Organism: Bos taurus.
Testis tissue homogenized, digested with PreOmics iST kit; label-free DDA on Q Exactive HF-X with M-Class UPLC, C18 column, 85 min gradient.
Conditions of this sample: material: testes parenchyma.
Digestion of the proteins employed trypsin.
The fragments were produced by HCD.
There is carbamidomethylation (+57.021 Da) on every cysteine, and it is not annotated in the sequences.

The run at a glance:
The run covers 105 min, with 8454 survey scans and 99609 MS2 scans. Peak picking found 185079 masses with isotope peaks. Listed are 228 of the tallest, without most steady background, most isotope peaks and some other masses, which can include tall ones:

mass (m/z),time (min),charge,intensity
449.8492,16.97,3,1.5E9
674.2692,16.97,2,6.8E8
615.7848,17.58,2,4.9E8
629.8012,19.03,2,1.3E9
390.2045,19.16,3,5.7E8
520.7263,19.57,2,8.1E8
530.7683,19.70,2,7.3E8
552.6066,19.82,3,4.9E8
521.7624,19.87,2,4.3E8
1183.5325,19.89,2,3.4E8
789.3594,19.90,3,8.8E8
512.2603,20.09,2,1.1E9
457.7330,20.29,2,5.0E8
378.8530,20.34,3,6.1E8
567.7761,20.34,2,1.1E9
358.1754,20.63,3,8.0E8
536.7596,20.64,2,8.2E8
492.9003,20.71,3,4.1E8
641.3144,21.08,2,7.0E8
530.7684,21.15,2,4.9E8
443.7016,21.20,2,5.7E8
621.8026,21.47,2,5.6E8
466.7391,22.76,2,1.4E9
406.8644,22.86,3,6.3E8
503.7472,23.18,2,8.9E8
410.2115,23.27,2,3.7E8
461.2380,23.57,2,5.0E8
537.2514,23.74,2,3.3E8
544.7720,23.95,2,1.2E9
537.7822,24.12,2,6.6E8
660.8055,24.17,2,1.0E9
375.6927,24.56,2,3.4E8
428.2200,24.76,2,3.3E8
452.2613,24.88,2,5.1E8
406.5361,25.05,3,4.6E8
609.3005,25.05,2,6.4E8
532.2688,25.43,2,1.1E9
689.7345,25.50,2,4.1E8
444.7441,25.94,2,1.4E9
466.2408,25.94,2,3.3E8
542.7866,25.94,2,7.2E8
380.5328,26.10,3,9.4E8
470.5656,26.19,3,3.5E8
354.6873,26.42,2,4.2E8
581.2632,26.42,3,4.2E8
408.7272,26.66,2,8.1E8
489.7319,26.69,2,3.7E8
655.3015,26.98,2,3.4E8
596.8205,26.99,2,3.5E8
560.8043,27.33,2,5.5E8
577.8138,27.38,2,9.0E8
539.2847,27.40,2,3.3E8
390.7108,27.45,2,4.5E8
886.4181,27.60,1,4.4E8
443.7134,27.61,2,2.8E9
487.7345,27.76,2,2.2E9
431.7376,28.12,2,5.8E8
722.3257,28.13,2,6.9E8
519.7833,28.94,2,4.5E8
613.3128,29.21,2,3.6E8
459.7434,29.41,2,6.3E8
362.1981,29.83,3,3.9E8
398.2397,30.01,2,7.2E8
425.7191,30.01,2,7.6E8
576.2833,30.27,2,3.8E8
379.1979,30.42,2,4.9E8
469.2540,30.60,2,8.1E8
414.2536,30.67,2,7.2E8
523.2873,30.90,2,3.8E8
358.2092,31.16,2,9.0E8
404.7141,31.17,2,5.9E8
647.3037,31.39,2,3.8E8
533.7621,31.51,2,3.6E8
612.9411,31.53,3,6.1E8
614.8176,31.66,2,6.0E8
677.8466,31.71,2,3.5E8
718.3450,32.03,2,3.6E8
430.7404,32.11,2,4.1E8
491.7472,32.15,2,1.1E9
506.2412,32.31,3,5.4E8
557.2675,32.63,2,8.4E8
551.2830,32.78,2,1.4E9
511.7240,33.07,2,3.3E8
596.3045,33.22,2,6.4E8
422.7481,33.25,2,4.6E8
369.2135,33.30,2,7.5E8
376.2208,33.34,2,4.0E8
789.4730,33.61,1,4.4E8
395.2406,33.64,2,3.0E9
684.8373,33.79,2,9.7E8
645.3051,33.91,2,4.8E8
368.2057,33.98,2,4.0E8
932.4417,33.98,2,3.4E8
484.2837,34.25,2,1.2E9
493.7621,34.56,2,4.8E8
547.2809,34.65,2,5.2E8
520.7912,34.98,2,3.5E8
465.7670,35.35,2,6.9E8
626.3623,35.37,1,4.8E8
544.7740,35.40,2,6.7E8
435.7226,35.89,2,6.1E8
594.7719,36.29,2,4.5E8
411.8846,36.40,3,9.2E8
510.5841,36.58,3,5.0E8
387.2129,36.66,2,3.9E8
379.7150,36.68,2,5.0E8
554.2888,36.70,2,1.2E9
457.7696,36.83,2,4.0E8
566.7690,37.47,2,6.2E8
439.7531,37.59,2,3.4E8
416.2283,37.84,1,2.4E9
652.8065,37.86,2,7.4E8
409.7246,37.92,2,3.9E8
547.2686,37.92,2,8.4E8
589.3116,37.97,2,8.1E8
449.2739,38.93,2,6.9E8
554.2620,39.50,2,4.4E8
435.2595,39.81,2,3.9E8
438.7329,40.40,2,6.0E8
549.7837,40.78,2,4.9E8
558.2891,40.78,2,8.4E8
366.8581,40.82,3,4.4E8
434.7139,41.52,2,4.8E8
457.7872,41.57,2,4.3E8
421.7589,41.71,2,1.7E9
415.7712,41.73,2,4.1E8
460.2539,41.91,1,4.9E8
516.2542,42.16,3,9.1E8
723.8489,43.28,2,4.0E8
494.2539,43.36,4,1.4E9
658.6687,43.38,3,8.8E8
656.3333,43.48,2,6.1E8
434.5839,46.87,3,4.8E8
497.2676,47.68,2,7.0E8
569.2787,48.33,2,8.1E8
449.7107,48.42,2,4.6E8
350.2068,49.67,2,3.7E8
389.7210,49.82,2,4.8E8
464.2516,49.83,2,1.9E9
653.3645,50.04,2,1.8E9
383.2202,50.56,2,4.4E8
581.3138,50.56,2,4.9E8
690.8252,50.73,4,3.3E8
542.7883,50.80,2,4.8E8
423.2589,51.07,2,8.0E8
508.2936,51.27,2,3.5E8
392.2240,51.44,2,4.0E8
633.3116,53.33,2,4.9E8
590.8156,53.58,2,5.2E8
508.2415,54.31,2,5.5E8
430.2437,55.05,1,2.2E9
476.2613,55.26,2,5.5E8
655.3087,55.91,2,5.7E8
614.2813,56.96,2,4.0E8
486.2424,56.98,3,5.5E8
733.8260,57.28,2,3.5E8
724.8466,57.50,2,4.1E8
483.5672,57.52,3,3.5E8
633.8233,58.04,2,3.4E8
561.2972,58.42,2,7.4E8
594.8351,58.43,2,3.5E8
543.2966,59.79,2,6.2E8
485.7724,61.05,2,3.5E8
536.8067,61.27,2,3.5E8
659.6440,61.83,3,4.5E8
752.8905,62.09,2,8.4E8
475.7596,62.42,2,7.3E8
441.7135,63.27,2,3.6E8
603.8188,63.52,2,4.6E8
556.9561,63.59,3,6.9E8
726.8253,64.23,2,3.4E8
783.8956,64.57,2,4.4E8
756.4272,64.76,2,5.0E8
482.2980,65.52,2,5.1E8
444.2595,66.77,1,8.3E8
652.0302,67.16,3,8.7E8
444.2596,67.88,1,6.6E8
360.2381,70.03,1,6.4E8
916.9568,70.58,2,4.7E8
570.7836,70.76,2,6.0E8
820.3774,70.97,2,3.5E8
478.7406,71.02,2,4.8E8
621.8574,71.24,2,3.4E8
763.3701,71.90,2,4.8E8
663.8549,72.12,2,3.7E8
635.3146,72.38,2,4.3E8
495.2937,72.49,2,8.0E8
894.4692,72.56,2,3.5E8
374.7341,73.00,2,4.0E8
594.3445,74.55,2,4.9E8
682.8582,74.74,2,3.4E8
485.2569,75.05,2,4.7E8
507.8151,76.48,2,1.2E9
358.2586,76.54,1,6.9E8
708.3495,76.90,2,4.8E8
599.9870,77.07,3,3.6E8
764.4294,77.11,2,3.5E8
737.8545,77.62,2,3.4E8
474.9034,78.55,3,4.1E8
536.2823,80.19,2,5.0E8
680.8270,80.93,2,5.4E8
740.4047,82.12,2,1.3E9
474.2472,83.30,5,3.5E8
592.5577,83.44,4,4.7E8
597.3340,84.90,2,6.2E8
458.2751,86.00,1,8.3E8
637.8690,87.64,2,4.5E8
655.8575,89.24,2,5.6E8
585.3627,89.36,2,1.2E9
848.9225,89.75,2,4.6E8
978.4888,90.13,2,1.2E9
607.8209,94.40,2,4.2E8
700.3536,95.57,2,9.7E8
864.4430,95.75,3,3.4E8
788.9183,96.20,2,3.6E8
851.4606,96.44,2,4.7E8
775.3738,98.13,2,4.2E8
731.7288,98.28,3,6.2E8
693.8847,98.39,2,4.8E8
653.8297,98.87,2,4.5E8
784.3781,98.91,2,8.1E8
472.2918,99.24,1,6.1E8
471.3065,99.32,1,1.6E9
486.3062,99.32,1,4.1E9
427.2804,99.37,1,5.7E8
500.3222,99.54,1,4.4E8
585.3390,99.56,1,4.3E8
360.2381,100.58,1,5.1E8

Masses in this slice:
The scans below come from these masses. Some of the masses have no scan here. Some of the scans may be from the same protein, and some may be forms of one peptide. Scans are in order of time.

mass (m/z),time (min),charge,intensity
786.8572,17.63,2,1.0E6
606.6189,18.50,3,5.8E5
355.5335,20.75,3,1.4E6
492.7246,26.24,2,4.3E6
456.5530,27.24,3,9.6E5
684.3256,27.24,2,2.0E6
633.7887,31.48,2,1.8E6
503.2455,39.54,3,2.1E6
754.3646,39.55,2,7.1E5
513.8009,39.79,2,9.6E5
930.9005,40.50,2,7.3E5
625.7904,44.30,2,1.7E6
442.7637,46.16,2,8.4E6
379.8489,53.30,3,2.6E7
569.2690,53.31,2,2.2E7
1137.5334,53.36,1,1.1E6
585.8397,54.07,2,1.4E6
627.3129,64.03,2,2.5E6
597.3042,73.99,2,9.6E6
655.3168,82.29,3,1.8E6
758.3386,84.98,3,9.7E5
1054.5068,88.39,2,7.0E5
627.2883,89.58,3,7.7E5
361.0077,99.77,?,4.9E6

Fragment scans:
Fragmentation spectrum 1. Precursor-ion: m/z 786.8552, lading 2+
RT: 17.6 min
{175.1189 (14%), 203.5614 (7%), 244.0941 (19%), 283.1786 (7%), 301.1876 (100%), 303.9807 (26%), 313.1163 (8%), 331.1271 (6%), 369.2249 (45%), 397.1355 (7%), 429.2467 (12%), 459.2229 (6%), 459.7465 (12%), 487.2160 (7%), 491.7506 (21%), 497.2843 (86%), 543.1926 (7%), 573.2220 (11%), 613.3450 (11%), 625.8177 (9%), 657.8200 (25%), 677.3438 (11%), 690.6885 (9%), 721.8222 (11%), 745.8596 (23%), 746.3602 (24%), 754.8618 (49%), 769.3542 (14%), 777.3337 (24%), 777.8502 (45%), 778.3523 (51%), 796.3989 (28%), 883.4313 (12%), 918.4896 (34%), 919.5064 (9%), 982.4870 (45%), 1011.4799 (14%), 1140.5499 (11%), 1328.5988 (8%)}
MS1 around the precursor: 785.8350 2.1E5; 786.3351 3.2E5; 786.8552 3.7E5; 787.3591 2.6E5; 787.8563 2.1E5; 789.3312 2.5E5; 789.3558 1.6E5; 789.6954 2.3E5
Peak labels:
175.1189 → y1
244.0941 → b2
313.1163 → b3-H2O
331.1271 → b3
497.2843 → y4
777.8502 → p-NH3^2
778.3523 → p-NH3^2 M+1
796.3989 → y7
883.4313 → y8
1011.4799 → y9
1140.5499 → y10
1328.5988 → y12
Best hit: DQSTEQSPSDPPQR at M+1
Estimated probability: 99%

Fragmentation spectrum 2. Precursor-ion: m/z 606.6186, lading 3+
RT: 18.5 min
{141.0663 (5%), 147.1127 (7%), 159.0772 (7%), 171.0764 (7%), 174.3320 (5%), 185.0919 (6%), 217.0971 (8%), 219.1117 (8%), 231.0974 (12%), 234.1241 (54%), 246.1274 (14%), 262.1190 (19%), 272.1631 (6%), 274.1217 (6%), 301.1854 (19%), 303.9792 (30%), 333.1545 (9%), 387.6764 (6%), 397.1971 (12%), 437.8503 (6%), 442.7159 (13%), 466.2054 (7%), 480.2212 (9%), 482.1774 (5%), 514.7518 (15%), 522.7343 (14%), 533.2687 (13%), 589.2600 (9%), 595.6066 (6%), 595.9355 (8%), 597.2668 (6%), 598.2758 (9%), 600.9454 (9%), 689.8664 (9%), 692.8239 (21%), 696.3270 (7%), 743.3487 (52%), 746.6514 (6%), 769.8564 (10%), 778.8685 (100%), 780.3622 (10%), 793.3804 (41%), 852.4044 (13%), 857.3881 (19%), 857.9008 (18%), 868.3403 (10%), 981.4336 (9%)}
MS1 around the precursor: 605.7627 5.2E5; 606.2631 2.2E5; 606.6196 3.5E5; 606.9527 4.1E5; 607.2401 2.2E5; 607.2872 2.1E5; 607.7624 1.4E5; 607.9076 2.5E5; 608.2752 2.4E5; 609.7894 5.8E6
Peak labels:
147.1127 → y1
219.1117 → internal FA
231.0974 → internal TE
234.1241 → a2
262.1190 → b2
301.1854 → y3
333.1545 → b3
600.9454 → p-NH3^3
692.8239 → y12^2
743.3487 → y13^2
769.8564 → y14-H2O^2
778.8685 → y14^2
852.4044 → y15^2
Best hit: NFATTSHRNTEEEGPK
Estimated probability: 90%

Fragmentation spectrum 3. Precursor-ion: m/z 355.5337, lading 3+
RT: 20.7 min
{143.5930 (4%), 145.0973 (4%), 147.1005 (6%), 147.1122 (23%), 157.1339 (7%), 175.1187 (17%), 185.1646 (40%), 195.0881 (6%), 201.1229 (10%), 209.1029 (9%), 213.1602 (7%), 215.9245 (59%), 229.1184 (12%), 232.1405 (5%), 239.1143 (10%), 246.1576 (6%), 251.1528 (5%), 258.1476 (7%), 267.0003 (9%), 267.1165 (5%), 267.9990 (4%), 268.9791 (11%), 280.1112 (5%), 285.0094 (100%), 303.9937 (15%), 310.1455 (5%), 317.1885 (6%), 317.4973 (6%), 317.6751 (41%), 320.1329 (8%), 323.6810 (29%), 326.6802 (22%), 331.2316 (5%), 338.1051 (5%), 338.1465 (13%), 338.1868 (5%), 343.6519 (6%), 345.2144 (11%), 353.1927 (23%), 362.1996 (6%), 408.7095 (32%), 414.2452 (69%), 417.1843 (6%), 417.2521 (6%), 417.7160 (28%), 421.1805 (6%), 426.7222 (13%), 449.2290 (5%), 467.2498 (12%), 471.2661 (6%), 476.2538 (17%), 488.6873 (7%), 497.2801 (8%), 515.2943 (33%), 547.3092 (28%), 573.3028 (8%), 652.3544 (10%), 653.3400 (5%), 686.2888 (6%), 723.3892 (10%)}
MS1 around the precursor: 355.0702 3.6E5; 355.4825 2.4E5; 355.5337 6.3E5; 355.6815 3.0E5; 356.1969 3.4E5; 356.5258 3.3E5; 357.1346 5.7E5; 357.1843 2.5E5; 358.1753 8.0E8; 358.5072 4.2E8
Peak labels:
175.1187 → y1
185.1646 → a2
201.1229 → internal VE-CO
209.1029 → internal AH
213.1602 → b2
229.1184 → internal VE
239.1143 → internal HT
246.1576 → y2
258.1476 → y5^2
317.1885 → y3
317.6751 → y6-H2O^2
320.1329 → internal EAH-H2O
326.6802 → y6^2
338.1465 → internal EAH
353.1927 → y7-H2O^2
362.1996 → y7^2
414.2452 → y4
417.7160 → y8-H2O^2
426.7222 → y8^2
467.2498 → y9-H2O^2
476.2538 → y9^2
497.2801 → y5-H2O
515.2943 → y5
652.3544 → y6
723.3892 → y7
Best hit: LVEAHTPAAR
Estimated probability: 99%

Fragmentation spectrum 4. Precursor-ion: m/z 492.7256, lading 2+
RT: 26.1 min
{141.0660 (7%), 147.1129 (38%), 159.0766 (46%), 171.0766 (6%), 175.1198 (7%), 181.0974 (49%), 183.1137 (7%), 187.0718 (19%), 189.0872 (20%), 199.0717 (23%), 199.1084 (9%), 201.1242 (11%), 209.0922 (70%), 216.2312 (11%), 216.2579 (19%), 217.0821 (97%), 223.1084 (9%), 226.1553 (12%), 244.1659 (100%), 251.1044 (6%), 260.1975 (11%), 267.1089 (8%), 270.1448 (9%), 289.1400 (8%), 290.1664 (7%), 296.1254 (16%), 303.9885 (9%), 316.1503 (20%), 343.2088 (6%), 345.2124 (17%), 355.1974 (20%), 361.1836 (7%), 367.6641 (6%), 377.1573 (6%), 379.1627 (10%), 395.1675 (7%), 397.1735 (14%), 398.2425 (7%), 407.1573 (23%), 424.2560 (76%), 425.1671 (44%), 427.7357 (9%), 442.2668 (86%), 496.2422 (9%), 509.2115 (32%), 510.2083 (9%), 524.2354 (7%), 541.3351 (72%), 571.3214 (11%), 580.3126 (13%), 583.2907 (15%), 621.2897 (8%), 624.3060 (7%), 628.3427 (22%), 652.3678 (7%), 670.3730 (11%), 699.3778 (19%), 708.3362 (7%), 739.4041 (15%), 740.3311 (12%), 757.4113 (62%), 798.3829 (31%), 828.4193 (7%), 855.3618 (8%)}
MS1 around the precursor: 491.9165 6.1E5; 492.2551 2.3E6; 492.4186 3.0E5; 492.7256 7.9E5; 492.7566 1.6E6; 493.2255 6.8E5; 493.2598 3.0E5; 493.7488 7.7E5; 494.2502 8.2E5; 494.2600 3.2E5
Peak labels:
147.1129 → y1
159.0766 → a2
187.0718 → b2
260.1975 → y2
583.2907 → y4
798.3829 → y6
Best hit: DASQCYIK
Estimated probability: 90%
Likely co-fragmented peptide: EPSEVPTPK/2 at m/z 492.25, with y2 244.1659, y3 345.2124, y4 442.2668, y5 541.3351, y7 757.4113

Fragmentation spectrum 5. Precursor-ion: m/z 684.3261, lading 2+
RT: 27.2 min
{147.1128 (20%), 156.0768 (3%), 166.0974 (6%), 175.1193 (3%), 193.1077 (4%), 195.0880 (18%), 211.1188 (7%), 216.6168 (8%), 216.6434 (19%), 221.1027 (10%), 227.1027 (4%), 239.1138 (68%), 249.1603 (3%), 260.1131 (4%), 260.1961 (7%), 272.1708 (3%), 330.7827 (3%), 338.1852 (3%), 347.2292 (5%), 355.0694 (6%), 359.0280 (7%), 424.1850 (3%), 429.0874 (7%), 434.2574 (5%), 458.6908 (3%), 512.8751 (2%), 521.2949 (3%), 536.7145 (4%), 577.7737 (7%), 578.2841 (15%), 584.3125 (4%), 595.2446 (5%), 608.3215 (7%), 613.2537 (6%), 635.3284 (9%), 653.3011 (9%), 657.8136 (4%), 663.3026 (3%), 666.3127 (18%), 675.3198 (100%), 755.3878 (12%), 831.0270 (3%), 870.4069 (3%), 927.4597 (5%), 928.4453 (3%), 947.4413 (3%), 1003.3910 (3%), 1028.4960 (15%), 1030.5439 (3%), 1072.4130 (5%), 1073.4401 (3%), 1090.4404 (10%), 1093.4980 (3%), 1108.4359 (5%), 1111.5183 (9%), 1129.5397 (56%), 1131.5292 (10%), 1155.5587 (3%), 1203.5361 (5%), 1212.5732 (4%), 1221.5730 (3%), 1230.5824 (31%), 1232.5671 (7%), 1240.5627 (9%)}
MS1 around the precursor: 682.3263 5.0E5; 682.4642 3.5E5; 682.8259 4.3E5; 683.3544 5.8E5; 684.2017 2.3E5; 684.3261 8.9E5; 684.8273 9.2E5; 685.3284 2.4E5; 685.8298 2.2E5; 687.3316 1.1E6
Peak labels:
147.1128 → y1
211.1188 → a2
221.1027 → b2-H2O
239.1138 → b2
260.1961 → y2
347.2292 → y3
424.1850 → b8^2
434.2574 → y4
458.6908 → b9-H2O^2
521.2949 → y5
595.2446 → b6-H2O
608.3215 → y6
613.2537 → b6
675.3198 → p-H2O^2
755.3878 → y7
870.4069 → y8
1028.4960 → y10
1090.4404 → b11-H2O
1108.4359 → b11
1111.5183 → y11-H2O
1129.5397 → y11
1203.5361 → b12-H2O
1212.5732 → y12-H2O
1230.5824 → y12
Best hit: HTTGTDFSSSSIK
Estimated probability: 99%

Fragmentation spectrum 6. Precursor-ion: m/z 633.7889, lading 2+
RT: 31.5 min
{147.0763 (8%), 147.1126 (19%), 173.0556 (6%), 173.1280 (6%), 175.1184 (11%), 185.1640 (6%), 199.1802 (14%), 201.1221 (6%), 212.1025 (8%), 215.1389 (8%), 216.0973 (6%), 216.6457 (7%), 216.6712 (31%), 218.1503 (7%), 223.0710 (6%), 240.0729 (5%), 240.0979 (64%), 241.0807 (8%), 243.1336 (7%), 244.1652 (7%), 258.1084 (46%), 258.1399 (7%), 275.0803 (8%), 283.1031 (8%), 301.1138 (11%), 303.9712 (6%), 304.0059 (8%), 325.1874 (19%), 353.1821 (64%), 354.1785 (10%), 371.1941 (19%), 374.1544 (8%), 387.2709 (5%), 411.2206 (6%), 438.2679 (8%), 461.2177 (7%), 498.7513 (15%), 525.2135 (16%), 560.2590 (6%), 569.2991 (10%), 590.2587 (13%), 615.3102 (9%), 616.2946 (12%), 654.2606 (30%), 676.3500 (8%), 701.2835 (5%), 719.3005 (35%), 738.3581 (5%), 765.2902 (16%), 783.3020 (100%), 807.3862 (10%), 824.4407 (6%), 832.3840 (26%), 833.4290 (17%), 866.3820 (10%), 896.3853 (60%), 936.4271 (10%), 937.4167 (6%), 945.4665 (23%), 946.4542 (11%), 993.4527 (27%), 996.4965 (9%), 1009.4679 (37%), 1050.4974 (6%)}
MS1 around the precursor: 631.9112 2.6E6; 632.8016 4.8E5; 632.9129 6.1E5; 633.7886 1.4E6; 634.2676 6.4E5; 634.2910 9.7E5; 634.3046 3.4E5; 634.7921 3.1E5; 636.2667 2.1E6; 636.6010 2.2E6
Peak labels:
147.1126 → y1
201.1221 → y2-NH3
215.1389 → internal IE-CO
218.1503 → y2
240.0979 → b2-H2O
241.0807 → b2-NH3
243.1336 → internal IE
258.1084 → b2
353.1821 → b3-H2O
371.1941 → b3
461.2177 → y4-CH4SO
525.2135 → y4
560.2590 → y9-H2O^2
590.2587 → y5-CH4SO
654.2606 → y5
719.3005 → y6-CH4SO
765.2902 → y6-H2O
783.3020 → y6
832.3840 → y7-CH4SO
896.3853 → y7
945.4665 → y8-CH4SO
1009.4679 → y8
Best hit: EQLIEECM(ox)AK
Estimated probability: 99%

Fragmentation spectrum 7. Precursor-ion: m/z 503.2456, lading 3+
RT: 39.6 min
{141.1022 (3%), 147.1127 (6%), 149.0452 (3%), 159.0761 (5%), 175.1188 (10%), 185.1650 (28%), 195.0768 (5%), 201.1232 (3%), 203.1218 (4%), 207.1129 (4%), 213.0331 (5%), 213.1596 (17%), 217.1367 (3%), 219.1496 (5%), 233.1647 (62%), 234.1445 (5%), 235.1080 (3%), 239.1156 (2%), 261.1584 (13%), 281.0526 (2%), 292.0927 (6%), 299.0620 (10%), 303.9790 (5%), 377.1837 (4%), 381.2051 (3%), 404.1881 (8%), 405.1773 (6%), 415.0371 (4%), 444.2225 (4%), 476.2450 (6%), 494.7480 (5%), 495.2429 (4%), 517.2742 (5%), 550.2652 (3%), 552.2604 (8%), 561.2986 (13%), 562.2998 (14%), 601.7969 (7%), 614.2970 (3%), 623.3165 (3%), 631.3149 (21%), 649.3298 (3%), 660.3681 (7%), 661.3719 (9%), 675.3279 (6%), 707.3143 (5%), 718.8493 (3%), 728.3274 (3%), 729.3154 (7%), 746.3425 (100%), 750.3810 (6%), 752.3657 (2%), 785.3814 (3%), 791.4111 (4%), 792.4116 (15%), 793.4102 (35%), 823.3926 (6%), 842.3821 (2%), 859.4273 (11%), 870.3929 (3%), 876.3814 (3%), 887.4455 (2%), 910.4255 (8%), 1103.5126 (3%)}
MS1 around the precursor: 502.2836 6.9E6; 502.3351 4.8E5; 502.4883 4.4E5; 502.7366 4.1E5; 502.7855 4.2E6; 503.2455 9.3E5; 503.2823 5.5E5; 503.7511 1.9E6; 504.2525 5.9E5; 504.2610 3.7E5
Peak labels:
147.1127 → y1
159.0761 → b2
234.1445 → y2
444.2225 → y8^2
494.7480 → y9^2
550.2652 → y5
552.2604 → y10^2
601.7969 → y11^2
649.3298 → y6
675.3279 → y12^2
718.8493 → y13^2
750.3810 → y7
887.4455 → y8
1103.5126 → y10
Best hit: ASFVDTHTVCGVSK
Estimated probability: 99%
Likely co-fragmented peptide: FIDNLNDR/2 at m/z 503.75, with y1 175.1188, b2 261.1584, y3 404.1881, y4 517.2742, y5 631.3149, y6 746.3425, y7 859.4273

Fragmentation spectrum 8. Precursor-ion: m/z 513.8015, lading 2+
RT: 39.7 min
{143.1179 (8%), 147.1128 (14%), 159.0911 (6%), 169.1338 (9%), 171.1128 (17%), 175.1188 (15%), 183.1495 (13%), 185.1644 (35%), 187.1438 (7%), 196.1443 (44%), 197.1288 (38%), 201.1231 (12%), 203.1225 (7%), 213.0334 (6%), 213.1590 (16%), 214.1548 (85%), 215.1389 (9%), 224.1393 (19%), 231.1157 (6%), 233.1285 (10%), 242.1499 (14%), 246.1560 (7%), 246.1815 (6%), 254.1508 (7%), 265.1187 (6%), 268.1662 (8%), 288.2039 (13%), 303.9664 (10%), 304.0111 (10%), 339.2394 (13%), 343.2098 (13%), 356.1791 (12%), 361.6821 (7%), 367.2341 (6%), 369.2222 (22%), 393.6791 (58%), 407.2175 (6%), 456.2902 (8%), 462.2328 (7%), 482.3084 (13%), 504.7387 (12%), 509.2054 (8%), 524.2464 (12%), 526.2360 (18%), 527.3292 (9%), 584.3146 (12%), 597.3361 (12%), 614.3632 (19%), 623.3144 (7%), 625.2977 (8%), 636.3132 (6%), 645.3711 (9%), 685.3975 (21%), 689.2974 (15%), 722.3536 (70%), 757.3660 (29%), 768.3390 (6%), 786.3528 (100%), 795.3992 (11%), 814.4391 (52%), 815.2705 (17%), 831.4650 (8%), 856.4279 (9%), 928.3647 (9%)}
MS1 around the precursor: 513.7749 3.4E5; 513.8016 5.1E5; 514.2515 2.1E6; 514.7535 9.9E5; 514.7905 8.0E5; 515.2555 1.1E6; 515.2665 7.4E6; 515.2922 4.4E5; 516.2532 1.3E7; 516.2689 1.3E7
Peak labels:
175.1188 → y1
185.1644 → a2
213.1590 → b2
246.1560 → y2
343.2098 → y3
456.2902 → y4
527.3292 → y5
597.3361 → y6-NH3
614.3632 → y6
685.3975 → y7
814.4391 → y8
Best hit: LVEASALPAR
Estimated probability: 99%

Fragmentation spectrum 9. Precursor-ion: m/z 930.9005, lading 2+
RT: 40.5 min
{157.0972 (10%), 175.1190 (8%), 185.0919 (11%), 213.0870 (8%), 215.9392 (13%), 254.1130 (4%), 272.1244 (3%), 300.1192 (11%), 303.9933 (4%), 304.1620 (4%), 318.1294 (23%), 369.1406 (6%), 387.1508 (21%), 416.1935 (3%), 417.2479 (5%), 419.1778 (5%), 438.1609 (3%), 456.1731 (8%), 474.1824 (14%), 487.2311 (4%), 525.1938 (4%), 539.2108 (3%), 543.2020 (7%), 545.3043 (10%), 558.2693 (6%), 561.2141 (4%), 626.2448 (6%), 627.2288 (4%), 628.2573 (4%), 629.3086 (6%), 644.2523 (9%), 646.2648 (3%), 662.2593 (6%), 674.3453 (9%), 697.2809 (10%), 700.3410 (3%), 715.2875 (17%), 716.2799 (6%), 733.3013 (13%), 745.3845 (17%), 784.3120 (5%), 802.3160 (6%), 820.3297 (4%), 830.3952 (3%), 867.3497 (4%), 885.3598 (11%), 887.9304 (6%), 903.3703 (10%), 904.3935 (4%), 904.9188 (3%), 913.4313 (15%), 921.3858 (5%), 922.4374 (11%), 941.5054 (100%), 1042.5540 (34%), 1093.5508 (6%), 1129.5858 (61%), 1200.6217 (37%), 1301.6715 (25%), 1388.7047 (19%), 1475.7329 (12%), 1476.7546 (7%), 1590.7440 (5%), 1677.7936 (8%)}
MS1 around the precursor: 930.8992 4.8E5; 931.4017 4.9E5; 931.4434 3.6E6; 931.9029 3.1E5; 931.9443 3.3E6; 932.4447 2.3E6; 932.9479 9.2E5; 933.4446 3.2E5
Peak labels:
300.1192 → y3-H2O
318.1294 → y3
416.1935 → b5
419.1778 → y4
487.2311 → b6
558.2693 → b7
629.3086 → b8
700.3410 → b9
Best hit: AAAMAAAAAQDPADSETPDS
Estimated probability: 90%
Likely co-fragmented peptide: SPSDSSTASTPVAEQIER/2 at m/z 931.44, with y1 175.1190, b2 185.0919, b3 272.1244, y2 304.1620, b4 387.1508, y3 417.2479, b5 474.1824, y4 545.3043, b6 561.2141, b7 662.2593, y5 674.3453, b8 733.3013, y6 745.3845, b9 820.3297, y8 941.5054, y9 1042.5540, y10 1129.5858, y11 1200.6217, y12 1301.6715, y13 1388.7047, y14 1475.7329, y16 1677.7936

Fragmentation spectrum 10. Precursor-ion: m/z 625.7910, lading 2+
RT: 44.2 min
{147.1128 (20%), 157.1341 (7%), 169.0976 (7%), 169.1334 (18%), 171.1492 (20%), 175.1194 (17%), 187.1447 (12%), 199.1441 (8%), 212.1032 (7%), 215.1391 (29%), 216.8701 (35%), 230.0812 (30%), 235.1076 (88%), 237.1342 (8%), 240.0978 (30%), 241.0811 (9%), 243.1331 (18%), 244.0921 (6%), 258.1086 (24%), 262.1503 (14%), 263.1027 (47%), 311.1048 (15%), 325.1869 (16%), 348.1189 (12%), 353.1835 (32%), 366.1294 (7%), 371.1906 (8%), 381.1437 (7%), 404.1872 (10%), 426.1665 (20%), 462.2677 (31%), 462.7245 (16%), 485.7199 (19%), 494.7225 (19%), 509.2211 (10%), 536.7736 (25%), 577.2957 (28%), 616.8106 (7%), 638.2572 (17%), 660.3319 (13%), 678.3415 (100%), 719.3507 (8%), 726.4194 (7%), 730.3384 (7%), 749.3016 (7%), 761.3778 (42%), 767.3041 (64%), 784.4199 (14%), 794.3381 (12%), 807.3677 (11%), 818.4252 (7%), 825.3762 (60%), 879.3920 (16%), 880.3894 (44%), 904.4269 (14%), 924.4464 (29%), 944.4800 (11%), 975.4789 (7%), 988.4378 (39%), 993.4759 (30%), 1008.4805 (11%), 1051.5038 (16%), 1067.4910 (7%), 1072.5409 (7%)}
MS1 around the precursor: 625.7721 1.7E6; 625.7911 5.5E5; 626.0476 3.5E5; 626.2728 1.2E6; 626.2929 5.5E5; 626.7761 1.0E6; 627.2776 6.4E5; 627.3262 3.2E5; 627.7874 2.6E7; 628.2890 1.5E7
Compared with scan 6, the neutral mass is about 16.00 Da lighter. Recurring here: that scan's b2, b3 and y1. Moved by the same mass: scan 6's y4 to 509.2211, y5 to 638.2572, y6 to 767.3041, y7 to 880.3894, y8 to 993.4759.
Peak labels:
147.1128 → y1
240.0978 → b2-H2O
241.0811 → b2-NH3
258.1086 → b2
353.1835 → b3-H2O
371.1906 → b3
509.2211 → y4
638.2572 → y5
749.3016 → y6-H2O
767.3041 → y6
880.3894 → y7
993.4759 → y8
Best hit: EQLIEECMAK
Estimated probability: 99%
Likely co-fragmented peptide: DFYM(ox)TDSISR/2 at m/z 625.77, with y1 175.1194, y2 262.1503, b2 263.1027, b3 426.1665, y4 462.2677, y5 577.2957, y6 678.3415, y7 825.3762, y8 988.4378

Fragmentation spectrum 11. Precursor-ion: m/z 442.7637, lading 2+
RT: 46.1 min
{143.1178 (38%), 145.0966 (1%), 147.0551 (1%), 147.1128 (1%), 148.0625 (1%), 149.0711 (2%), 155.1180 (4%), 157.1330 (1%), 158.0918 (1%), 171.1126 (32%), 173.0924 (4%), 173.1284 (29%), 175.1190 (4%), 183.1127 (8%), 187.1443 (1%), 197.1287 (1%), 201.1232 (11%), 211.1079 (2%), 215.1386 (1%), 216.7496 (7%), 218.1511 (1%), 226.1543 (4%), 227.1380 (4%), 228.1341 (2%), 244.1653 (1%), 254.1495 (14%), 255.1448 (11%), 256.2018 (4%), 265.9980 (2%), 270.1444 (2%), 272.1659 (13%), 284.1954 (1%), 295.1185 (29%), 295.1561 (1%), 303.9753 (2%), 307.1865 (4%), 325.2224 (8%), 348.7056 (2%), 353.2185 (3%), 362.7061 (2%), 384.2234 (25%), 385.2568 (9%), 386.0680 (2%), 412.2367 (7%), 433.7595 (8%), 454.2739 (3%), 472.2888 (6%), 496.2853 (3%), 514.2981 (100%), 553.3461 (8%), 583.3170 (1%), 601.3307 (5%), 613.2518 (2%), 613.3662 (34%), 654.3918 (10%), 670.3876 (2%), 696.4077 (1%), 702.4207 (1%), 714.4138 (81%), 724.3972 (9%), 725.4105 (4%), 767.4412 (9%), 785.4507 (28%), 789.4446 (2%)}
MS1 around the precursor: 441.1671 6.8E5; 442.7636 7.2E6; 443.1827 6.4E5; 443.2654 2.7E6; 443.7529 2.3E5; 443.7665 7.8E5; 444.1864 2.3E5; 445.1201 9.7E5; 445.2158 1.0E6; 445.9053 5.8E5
Peak labels: none made
Best hit: no reliable match

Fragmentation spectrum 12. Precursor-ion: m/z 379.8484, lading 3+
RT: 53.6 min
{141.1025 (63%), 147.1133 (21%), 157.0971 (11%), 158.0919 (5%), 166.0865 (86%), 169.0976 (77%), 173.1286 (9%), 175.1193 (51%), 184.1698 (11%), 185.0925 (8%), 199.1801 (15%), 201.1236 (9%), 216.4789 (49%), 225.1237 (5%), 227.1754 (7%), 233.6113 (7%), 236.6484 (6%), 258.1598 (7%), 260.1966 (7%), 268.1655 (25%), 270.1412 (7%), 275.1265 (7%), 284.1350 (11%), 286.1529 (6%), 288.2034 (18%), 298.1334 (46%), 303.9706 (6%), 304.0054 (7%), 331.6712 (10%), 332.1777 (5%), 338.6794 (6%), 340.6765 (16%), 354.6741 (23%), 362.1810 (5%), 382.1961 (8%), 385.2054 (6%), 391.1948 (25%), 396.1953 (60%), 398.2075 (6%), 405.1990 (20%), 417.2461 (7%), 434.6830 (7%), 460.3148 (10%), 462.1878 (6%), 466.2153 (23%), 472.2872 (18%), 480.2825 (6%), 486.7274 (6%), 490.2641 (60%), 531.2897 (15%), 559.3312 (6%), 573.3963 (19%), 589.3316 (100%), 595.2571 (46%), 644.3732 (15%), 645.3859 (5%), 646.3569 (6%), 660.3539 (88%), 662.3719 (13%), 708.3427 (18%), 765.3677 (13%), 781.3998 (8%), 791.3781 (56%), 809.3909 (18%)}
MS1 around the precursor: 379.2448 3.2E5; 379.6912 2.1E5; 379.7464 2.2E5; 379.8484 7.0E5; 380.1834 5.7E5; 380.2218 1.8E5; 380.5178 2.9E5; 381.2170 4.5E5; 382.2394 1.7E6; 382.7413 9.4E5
Peak labels:
166.0865 → y1
233.6113 → b4^2
298.1334 → b5^2
354.6741 → b6^2
396.1953 → b7-H2O^2
405.1990 → b7^2
466.2153 → b4
486.7274 → b8^2
595.2571 → b5
708.3427 → b6
781.3998 → a7
791.3781 → b7-H2O
809.3909 → b7
Best hit: GRHDELTYF
Estimated probability: 99%

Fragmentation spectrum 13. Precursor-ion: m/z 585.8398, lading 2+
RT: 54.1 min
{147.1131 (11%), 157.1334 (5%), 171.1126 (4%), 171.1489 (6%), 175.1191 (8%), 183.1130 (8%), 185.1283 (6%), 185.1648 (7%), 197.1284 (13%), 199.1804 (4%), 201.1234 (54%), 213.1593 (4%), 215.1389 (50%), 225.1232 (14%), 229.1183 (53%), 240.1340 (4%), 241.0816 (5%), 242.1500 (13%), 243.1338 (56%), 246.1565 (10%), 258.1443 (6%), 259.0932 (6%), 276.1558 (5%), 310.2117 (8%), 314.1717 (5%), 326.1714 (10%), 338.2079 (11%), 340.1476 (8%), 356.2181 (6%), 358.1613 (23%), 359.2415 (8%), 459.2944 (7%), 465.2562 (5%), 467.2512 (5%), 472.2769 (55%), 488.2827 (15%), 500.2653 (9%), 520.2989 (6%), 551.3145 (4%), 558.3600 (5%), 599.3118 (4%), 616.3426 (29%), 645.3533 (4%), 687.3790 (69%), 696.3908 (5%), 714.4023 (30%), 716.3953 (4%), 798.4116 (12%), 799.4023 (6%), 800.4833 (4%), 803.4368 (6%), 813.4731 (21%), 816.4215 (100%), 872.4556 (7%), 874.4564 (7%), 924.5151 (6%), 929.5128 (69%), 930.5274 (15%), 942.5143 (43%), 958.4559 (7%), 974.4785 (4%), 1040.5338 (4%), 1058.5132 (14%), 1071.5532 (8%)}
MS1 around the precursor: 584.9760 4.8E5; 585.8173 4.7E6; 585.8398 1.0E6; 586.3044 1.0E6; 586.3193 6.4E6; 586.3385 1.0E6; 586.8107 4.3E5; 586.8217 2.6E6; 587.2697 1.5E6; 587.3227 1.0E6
Peak labels:
147.1131 → y1
225.1232 → b2-NH3
242.1500 → b2
258.1443 → y2-NH3
459.2944 → y4
520.2989 → y9-H2O^2
558.3600 → y5
800.4833 → y7
929.5128 → y8
Best hit: LQEEIVALQK
Estimated probability: 90%
Likely co-fragmented peptide: VEEVELPVEK/2 at m/z 585.82, with b2 229.1183, y2 276.1558, b3 358.1613, y4 472.2769, y6 714.4023, y7 813.4731, y8 942.5143, y9 1071.5532

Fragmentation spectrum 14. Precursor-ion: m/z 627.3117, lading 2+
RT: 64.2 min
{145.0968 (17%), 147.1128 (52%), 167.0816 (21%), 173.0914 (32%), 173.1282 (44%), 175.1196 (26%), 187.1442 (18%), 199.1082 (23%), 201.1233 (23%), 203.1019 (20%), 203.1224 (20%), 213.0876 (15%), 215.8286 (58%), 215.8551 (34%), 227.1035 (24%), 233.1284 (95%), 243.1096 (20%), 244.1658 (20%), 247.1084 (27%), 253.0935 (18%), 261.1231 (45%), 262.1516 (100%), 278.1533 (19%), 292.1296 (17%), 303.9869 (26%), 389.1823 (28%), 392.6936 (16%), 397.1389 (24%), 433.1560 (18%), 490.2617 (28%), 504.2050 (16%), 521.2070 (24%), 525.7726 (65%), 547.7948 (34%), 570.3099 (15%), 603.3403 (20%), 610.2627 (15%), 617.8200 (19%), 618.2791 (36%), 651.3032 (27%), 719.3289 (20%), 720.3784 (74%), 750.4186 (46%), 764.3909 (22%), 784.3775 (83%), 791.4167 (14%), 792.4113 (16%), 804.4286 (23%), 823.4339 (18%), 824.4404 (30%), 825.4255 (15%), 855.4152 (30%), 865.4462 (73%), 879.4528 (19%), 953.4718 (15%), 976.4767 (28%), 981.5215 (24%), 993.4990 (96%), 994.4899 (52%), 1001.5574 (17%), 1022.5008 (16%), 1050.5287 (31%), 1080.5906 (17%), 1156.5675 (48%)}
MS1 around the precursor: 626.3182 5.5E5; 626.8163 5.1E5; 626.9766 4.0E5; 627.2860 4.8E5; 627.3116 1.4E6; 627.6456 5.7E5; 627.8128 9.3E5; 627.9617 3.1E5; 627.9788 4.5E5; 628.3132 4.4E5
Peak labels:
175.1196 → y1
233.1284 → a2
243.1096 → b2-H2O
261.1231 → b2
262.1516 → y2
389.1823 → b3
490.2617 → y4
504.2050 → b4
603.3403 → y5
750.4186 → y6
865.4462 → y7
976.4767 → y8-NH3
993.4990 → y8
1156.5675 → y9
Best hit: PYQDFIIDSR
Estimated probability: 99%

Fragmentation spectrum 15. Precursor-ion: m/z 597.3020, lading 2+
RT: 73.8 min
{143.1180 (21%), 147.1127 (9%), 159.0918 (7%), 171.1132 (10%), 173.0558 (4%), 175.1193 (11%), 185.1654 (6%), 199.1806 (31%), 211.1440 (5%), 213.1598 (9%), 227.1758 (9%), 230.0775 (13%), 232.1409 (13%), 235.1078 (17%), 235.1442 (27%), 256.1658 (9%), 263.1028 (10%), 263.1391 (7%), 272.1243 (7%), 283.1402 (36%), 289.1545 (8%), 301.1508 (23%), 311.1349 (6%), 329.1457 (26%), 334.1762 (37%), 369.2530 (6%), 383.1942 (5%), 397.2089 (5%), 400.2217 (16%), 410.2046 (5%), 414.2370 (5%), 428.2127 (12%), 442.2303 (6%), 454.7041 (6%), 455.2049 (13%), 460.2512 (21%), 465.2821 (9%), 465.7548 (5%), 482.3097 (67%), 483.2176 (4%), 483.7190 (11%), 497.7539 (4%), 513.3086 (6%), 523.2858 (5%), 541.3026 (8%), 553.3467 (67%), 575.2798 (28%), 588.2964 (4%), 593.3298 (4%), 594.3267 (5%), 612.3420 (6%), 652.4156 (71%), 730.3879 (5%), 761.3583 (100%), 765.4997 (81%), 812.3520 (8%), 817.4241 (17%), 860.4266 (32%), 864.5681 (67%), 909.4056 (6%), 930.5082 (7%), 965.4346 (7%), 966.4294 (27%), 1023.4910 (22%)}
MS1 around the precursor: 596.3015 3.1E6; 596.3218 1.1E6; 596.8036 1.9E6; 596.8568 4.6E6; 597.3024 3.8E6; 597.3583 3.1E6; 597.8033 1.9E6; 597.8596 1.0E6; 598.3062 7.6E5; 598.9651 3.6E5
Peak labels:
143.1180 → a2
159.0918 → immonium W
171.1132 → b2
175.1193 → y1
232.1409 → y2
334.1762 → b3
460.2512 → y4
575.2798 → y5
588.2964 → p-H2O^2
761.3583 → y6
860.4266 → y7
1023.4910 → y8
Best hit: GIYVWDVEGR
Estimated probability: 99%
Likely co-fragmented peptide: GDGVVLVAPPLR/2 at m/z 596.86, with b2 173.0558, b3 230.0775, b4 329.1457, b5 428.2127, y4 482.3097, b6 541.3026, y5 553.3467, y6 652.4156, y7 765.4997, y8 864.5681

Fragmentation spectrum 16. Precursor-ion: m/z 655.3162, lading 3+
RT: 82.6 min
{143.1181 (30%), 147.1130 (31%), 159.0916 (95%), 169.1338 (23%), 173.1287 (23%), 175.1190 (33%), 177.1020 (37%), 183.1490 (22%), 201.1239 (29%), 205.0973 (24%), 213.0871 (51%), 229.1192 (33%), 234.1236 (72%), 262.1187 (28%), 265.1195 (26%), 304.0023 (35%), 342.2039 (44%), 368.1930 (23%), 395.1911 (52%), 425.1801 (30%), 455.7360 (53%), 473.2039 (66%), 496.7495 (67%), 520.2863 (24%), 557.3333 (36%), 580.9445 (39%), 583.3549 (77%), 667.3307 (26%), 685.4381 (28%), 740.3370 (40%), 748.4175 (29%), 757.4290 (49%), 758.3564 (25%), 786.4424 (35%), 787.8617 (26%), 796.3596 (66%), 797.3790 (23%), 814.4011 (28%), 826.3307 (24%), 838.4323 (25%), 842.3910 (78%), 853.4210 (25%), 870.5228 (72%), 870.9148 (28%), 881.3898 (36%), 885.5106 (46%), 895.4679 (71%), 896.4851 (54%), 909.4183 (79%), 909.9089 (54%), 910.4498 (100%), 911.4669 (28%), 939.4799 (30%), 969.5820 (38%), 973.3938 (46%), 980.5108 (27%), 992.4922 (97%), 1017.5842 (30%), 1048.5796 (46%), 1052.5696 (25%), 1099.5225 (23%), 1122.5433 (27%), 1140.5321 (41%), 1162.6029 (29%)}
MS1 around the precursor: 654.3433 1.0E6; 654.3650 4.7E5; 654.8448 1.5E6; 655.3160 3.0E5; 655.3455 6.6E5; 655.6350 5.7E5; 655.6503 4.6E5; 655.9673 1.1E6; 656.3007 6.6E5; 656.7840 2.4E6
Peak labels:
159.0916 → immonium W
175.1190 → y1
455.7360 → y8^2
583.3549 → y5
796.3596 → b13^2
814.4011 → a6
842.3910 → b6
910.4498 → y8
1122.5433 → y10
Best hit: SREPWWPDPDDPLTPR
Estimated probability: 90%

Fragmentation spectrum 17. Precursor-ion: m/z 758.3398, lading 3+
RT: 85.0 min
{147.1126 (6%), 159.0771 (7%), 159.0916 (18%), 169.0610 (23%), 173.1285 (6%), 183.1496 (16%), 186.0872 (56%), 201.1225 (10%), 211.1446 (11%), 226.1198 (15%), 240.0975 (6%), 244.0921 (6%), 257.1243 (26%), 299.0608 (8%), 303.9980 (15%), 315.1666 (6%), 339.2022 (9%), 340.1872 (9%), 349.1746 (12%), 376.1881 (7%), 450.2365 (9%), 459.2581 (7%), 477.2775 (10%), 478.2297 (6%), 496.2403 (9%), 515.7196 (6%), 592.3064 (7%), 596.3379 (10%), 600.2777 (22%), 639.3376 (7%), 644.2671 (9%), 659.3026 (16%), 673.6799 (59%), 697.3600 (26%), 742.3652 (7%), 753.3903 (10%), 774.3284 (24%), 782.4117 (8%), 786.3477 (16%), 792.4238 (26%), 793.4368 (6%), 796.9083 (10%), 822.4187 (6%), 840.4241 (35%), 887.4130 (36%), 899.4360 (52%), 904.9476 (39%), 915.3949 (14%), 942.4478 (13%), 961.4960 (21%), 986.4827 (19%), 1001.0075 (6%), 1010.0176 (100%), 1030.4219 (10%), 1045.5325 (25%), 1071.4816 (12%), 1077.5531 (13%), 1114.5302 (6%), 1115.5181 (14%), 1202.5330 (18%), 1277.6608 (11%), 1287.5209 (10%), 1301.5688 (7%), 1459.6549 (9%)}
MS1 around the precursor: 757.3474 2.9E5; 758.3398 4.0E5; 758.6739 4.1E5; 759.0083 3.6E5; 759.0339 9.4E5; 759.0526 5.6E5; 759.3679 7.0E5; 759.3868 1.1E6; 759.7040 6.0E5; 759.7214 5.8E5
Peak labels:
147.1126 → y1
159.0916 → immonium W
349.1746 → y3
478.2297 → y4-H2O
496.2403 → y4
515.7196 → b9^2
600.2777 → b6
644.2671 → b11^2
659.3026 → y5
774.3284 → y6
786.3477 → b7
887.4130 → y7
915.3949 → b8
986.4827 → y8
1030.4219 → b9
1115.5181 → y9
1287.5209 → b11
Best hit: GRAEGEWEDQEVLDYFSDK
Estimated probability: 99%

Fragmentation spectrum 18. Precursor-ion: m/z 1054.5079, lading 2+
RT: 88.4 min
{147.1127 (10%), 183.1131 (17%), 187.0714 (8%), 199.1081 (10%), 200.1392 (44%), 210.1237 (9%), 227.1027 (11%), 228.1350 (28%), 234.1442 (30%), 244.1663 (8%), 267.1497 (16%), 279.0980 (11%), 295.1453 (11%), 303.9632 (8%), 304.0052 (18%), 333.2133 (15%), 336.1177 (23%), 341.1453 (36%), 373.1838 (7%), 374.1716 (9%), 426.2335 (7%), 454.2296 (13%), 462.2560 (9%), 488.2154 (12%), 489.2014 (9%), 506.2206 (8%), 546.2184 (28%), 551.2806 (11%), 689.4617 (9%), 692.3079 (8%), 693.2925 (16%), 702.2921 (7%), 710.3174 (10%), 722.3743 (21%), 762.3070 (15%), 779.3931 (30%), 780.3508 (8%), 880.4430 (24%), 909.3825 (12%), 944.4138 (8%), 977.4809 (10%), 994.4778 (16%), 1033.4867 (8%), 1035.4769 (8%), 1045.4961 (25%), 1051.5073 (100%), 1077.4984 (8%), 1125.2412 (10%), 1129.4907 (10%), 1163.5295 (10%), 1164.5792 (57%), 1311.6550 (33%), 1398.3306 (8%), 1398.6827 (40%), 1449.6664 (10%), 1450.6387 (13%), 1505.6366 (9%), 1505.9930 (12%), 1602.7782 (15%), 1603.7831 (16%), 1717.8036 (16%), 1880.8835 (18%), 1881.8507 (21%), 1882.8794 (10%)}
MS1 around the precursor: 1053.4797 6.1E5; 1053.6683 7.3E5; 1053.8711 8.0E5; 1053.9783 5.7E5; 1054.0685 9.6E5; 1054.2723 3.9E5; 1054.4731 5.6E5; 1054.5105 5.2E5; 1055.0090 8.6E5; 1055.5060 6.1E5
Peak labels:
147.1127 → y1
200.1392 → a2
210.1237 → b2-H2O
228.1350 → b2
234.1442 → y2
279.0980 → internal YD
333.2133 → y3
336.1177 → internal YDG
373.1838 → b3-H2O
374.1716 → b3-NH3
462.2560 → y4
488.2154 → b4-H2O
489.2014 → b4-NH3
506.2206 → b4
546.2184 → b5-NH3
692.3079 → b6-H2O
693.2925 → b6-NH3
710.3174 → b6
722.3743 → y6
779.3931 → y7
880.4430 → y8
944.4138 → b8
994.4778 → y9
1033.4867 → y10-H2O
1045.4961 → p-H2O^2
1051.5073 → y10
1164.5792 → y11
1311.6550 → y12
1398.6827 → y13
1602.7782 → y15
1603.7831 → y15 M+1
1717.8036 → y16
1880.8835 → y17
Best hit: QVYDGFSFIGNTGPYEVSK
Estimated probability: 99%

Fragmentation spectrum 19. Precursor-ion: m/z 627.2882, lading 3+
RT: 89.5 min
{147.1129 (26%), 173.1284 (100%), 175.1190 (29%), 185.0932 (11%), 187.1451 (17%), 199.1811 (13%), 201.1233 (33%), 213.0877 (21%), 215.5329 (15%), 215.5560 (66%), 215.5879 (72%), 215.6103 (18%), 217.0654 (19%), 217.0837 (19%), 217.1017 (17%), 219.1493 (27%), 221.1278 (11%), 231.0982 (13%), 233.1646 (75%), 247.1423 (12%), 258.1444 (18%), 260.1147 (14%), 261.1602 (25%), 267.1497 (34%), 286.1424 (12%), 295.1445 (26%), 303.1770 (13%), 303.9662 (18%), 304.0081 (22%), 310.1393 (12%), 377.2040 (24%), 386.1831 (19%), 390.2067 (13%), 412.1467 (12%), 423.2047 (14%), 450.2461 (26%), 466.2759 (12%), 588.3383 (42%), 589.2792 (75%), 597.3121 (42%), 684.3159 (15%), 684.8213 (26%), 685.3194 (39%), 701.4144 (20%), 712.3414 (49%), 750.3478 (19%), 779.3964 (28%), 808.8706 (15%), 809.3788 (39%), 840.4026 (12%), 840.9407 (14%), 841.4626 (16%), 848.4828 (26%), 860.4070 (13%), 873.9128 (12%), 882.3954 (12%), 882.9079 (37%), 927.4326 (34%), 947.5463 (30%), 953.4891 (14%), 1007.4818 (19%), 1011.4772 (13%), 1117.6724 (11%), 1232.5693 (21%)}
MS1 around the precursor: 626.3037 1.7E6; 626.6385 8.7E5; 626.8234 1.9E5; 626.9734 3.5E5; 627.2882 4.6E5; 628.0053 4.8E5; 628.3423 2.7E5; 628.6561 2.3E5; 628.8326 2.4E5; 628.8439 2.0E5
Peak labels: none made
Best hit: unassigned

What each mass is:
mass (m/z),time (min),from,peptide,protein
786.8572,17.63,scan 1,DQSTEQSPSDPPQR at M+1,VCPIP1
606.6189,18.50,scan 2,NFATTSHRNTEEEGPK,BCLAF1
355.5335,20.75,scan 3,LVEAHTPAAR,RIOX1
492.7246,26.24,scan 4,DASQCYIK,TXNRD2
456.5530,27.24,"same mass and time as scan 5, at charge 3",HTTGTDFSSSSIK,VCPIP1
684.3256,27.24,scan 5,HTTGTDFSSSSIK,VCPIP1
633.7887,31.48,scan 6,EQLIEECM(ox)AK,GADD45GIP1
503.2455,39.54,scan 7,ASFVDTHTVCGVSK,TXNRD2
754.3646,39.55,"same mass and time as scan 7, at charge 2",ASFVDTHTVCGVSK,TXNRD2
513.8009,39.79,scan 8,LVEASALPAR,RIOX1
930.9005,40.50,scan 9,AAAMAAAAAQDPADSETPDS,GADD45GIP1
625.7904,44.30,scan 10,EQLIEECMAK,GADD45GIP1
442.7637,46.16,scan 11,unlabelled,-
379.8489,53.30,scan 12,GRHDELTYF,CSTB
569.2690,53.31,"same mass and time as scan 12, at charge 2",GRHDELTYF,CSTB
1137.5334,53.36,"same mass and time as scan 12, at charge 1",GRHDELTYF,CSTB
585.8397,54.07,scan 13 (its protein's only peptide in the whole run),LQEEIVALQK,LOC781710 protein (Q0II27) (rests on one peptide)
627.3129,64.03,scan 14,PYQDFIIDSR,TRNT1
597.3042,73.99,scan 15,GIYVWDVEGR,OAT
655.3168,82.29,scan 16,SREPWWPDPDDPLTPR,GADD45GIP1
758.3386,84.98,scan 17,GRAEGEWEDQEVLDYFSDK,BCLAF1
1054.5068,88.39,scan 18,QVYDGFSFIGNTGPYEVSK,TSNAX
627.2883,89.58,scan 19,unlabelled,-
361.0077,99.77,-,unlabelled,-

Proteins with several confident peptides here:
- Scans 1 and 5: 2 peptides of Deubiquitinating protein VCPIP1 (VCPIP1, E1BCH9). These scans cover residues 1055-1067 and 1127-1140 of its 1223 residues.
- Scans 2 and 17: 2 peptides of BCL2 associated transcription factor 1 (BCLAF1, F1MQU4). These scans cover residues 367-385 and 420-435 of its 919 residues.
- Scans 3 and 8: 2 peptides of Ribosomal oxygenase 1 (RIOX1, A5PK74). These scans cover residues 140-149 and 160-169 of its 667 residues.
- Scans 4 and 7: 2 peptides of Thioredoxin reductase 2, mitochondrial (TXNRD2, Q9N2I8). These scans cover residues 146-159 and 429-436 of its 511 residues.
- Scans 6, 9, 10 and 16: 3 peptides of Large ribosomal subunit protein mL64 (GADD45GIP1, A1A4P4). These scans cover residues 34-49, 118-127 and 203-222 of its 222 residues.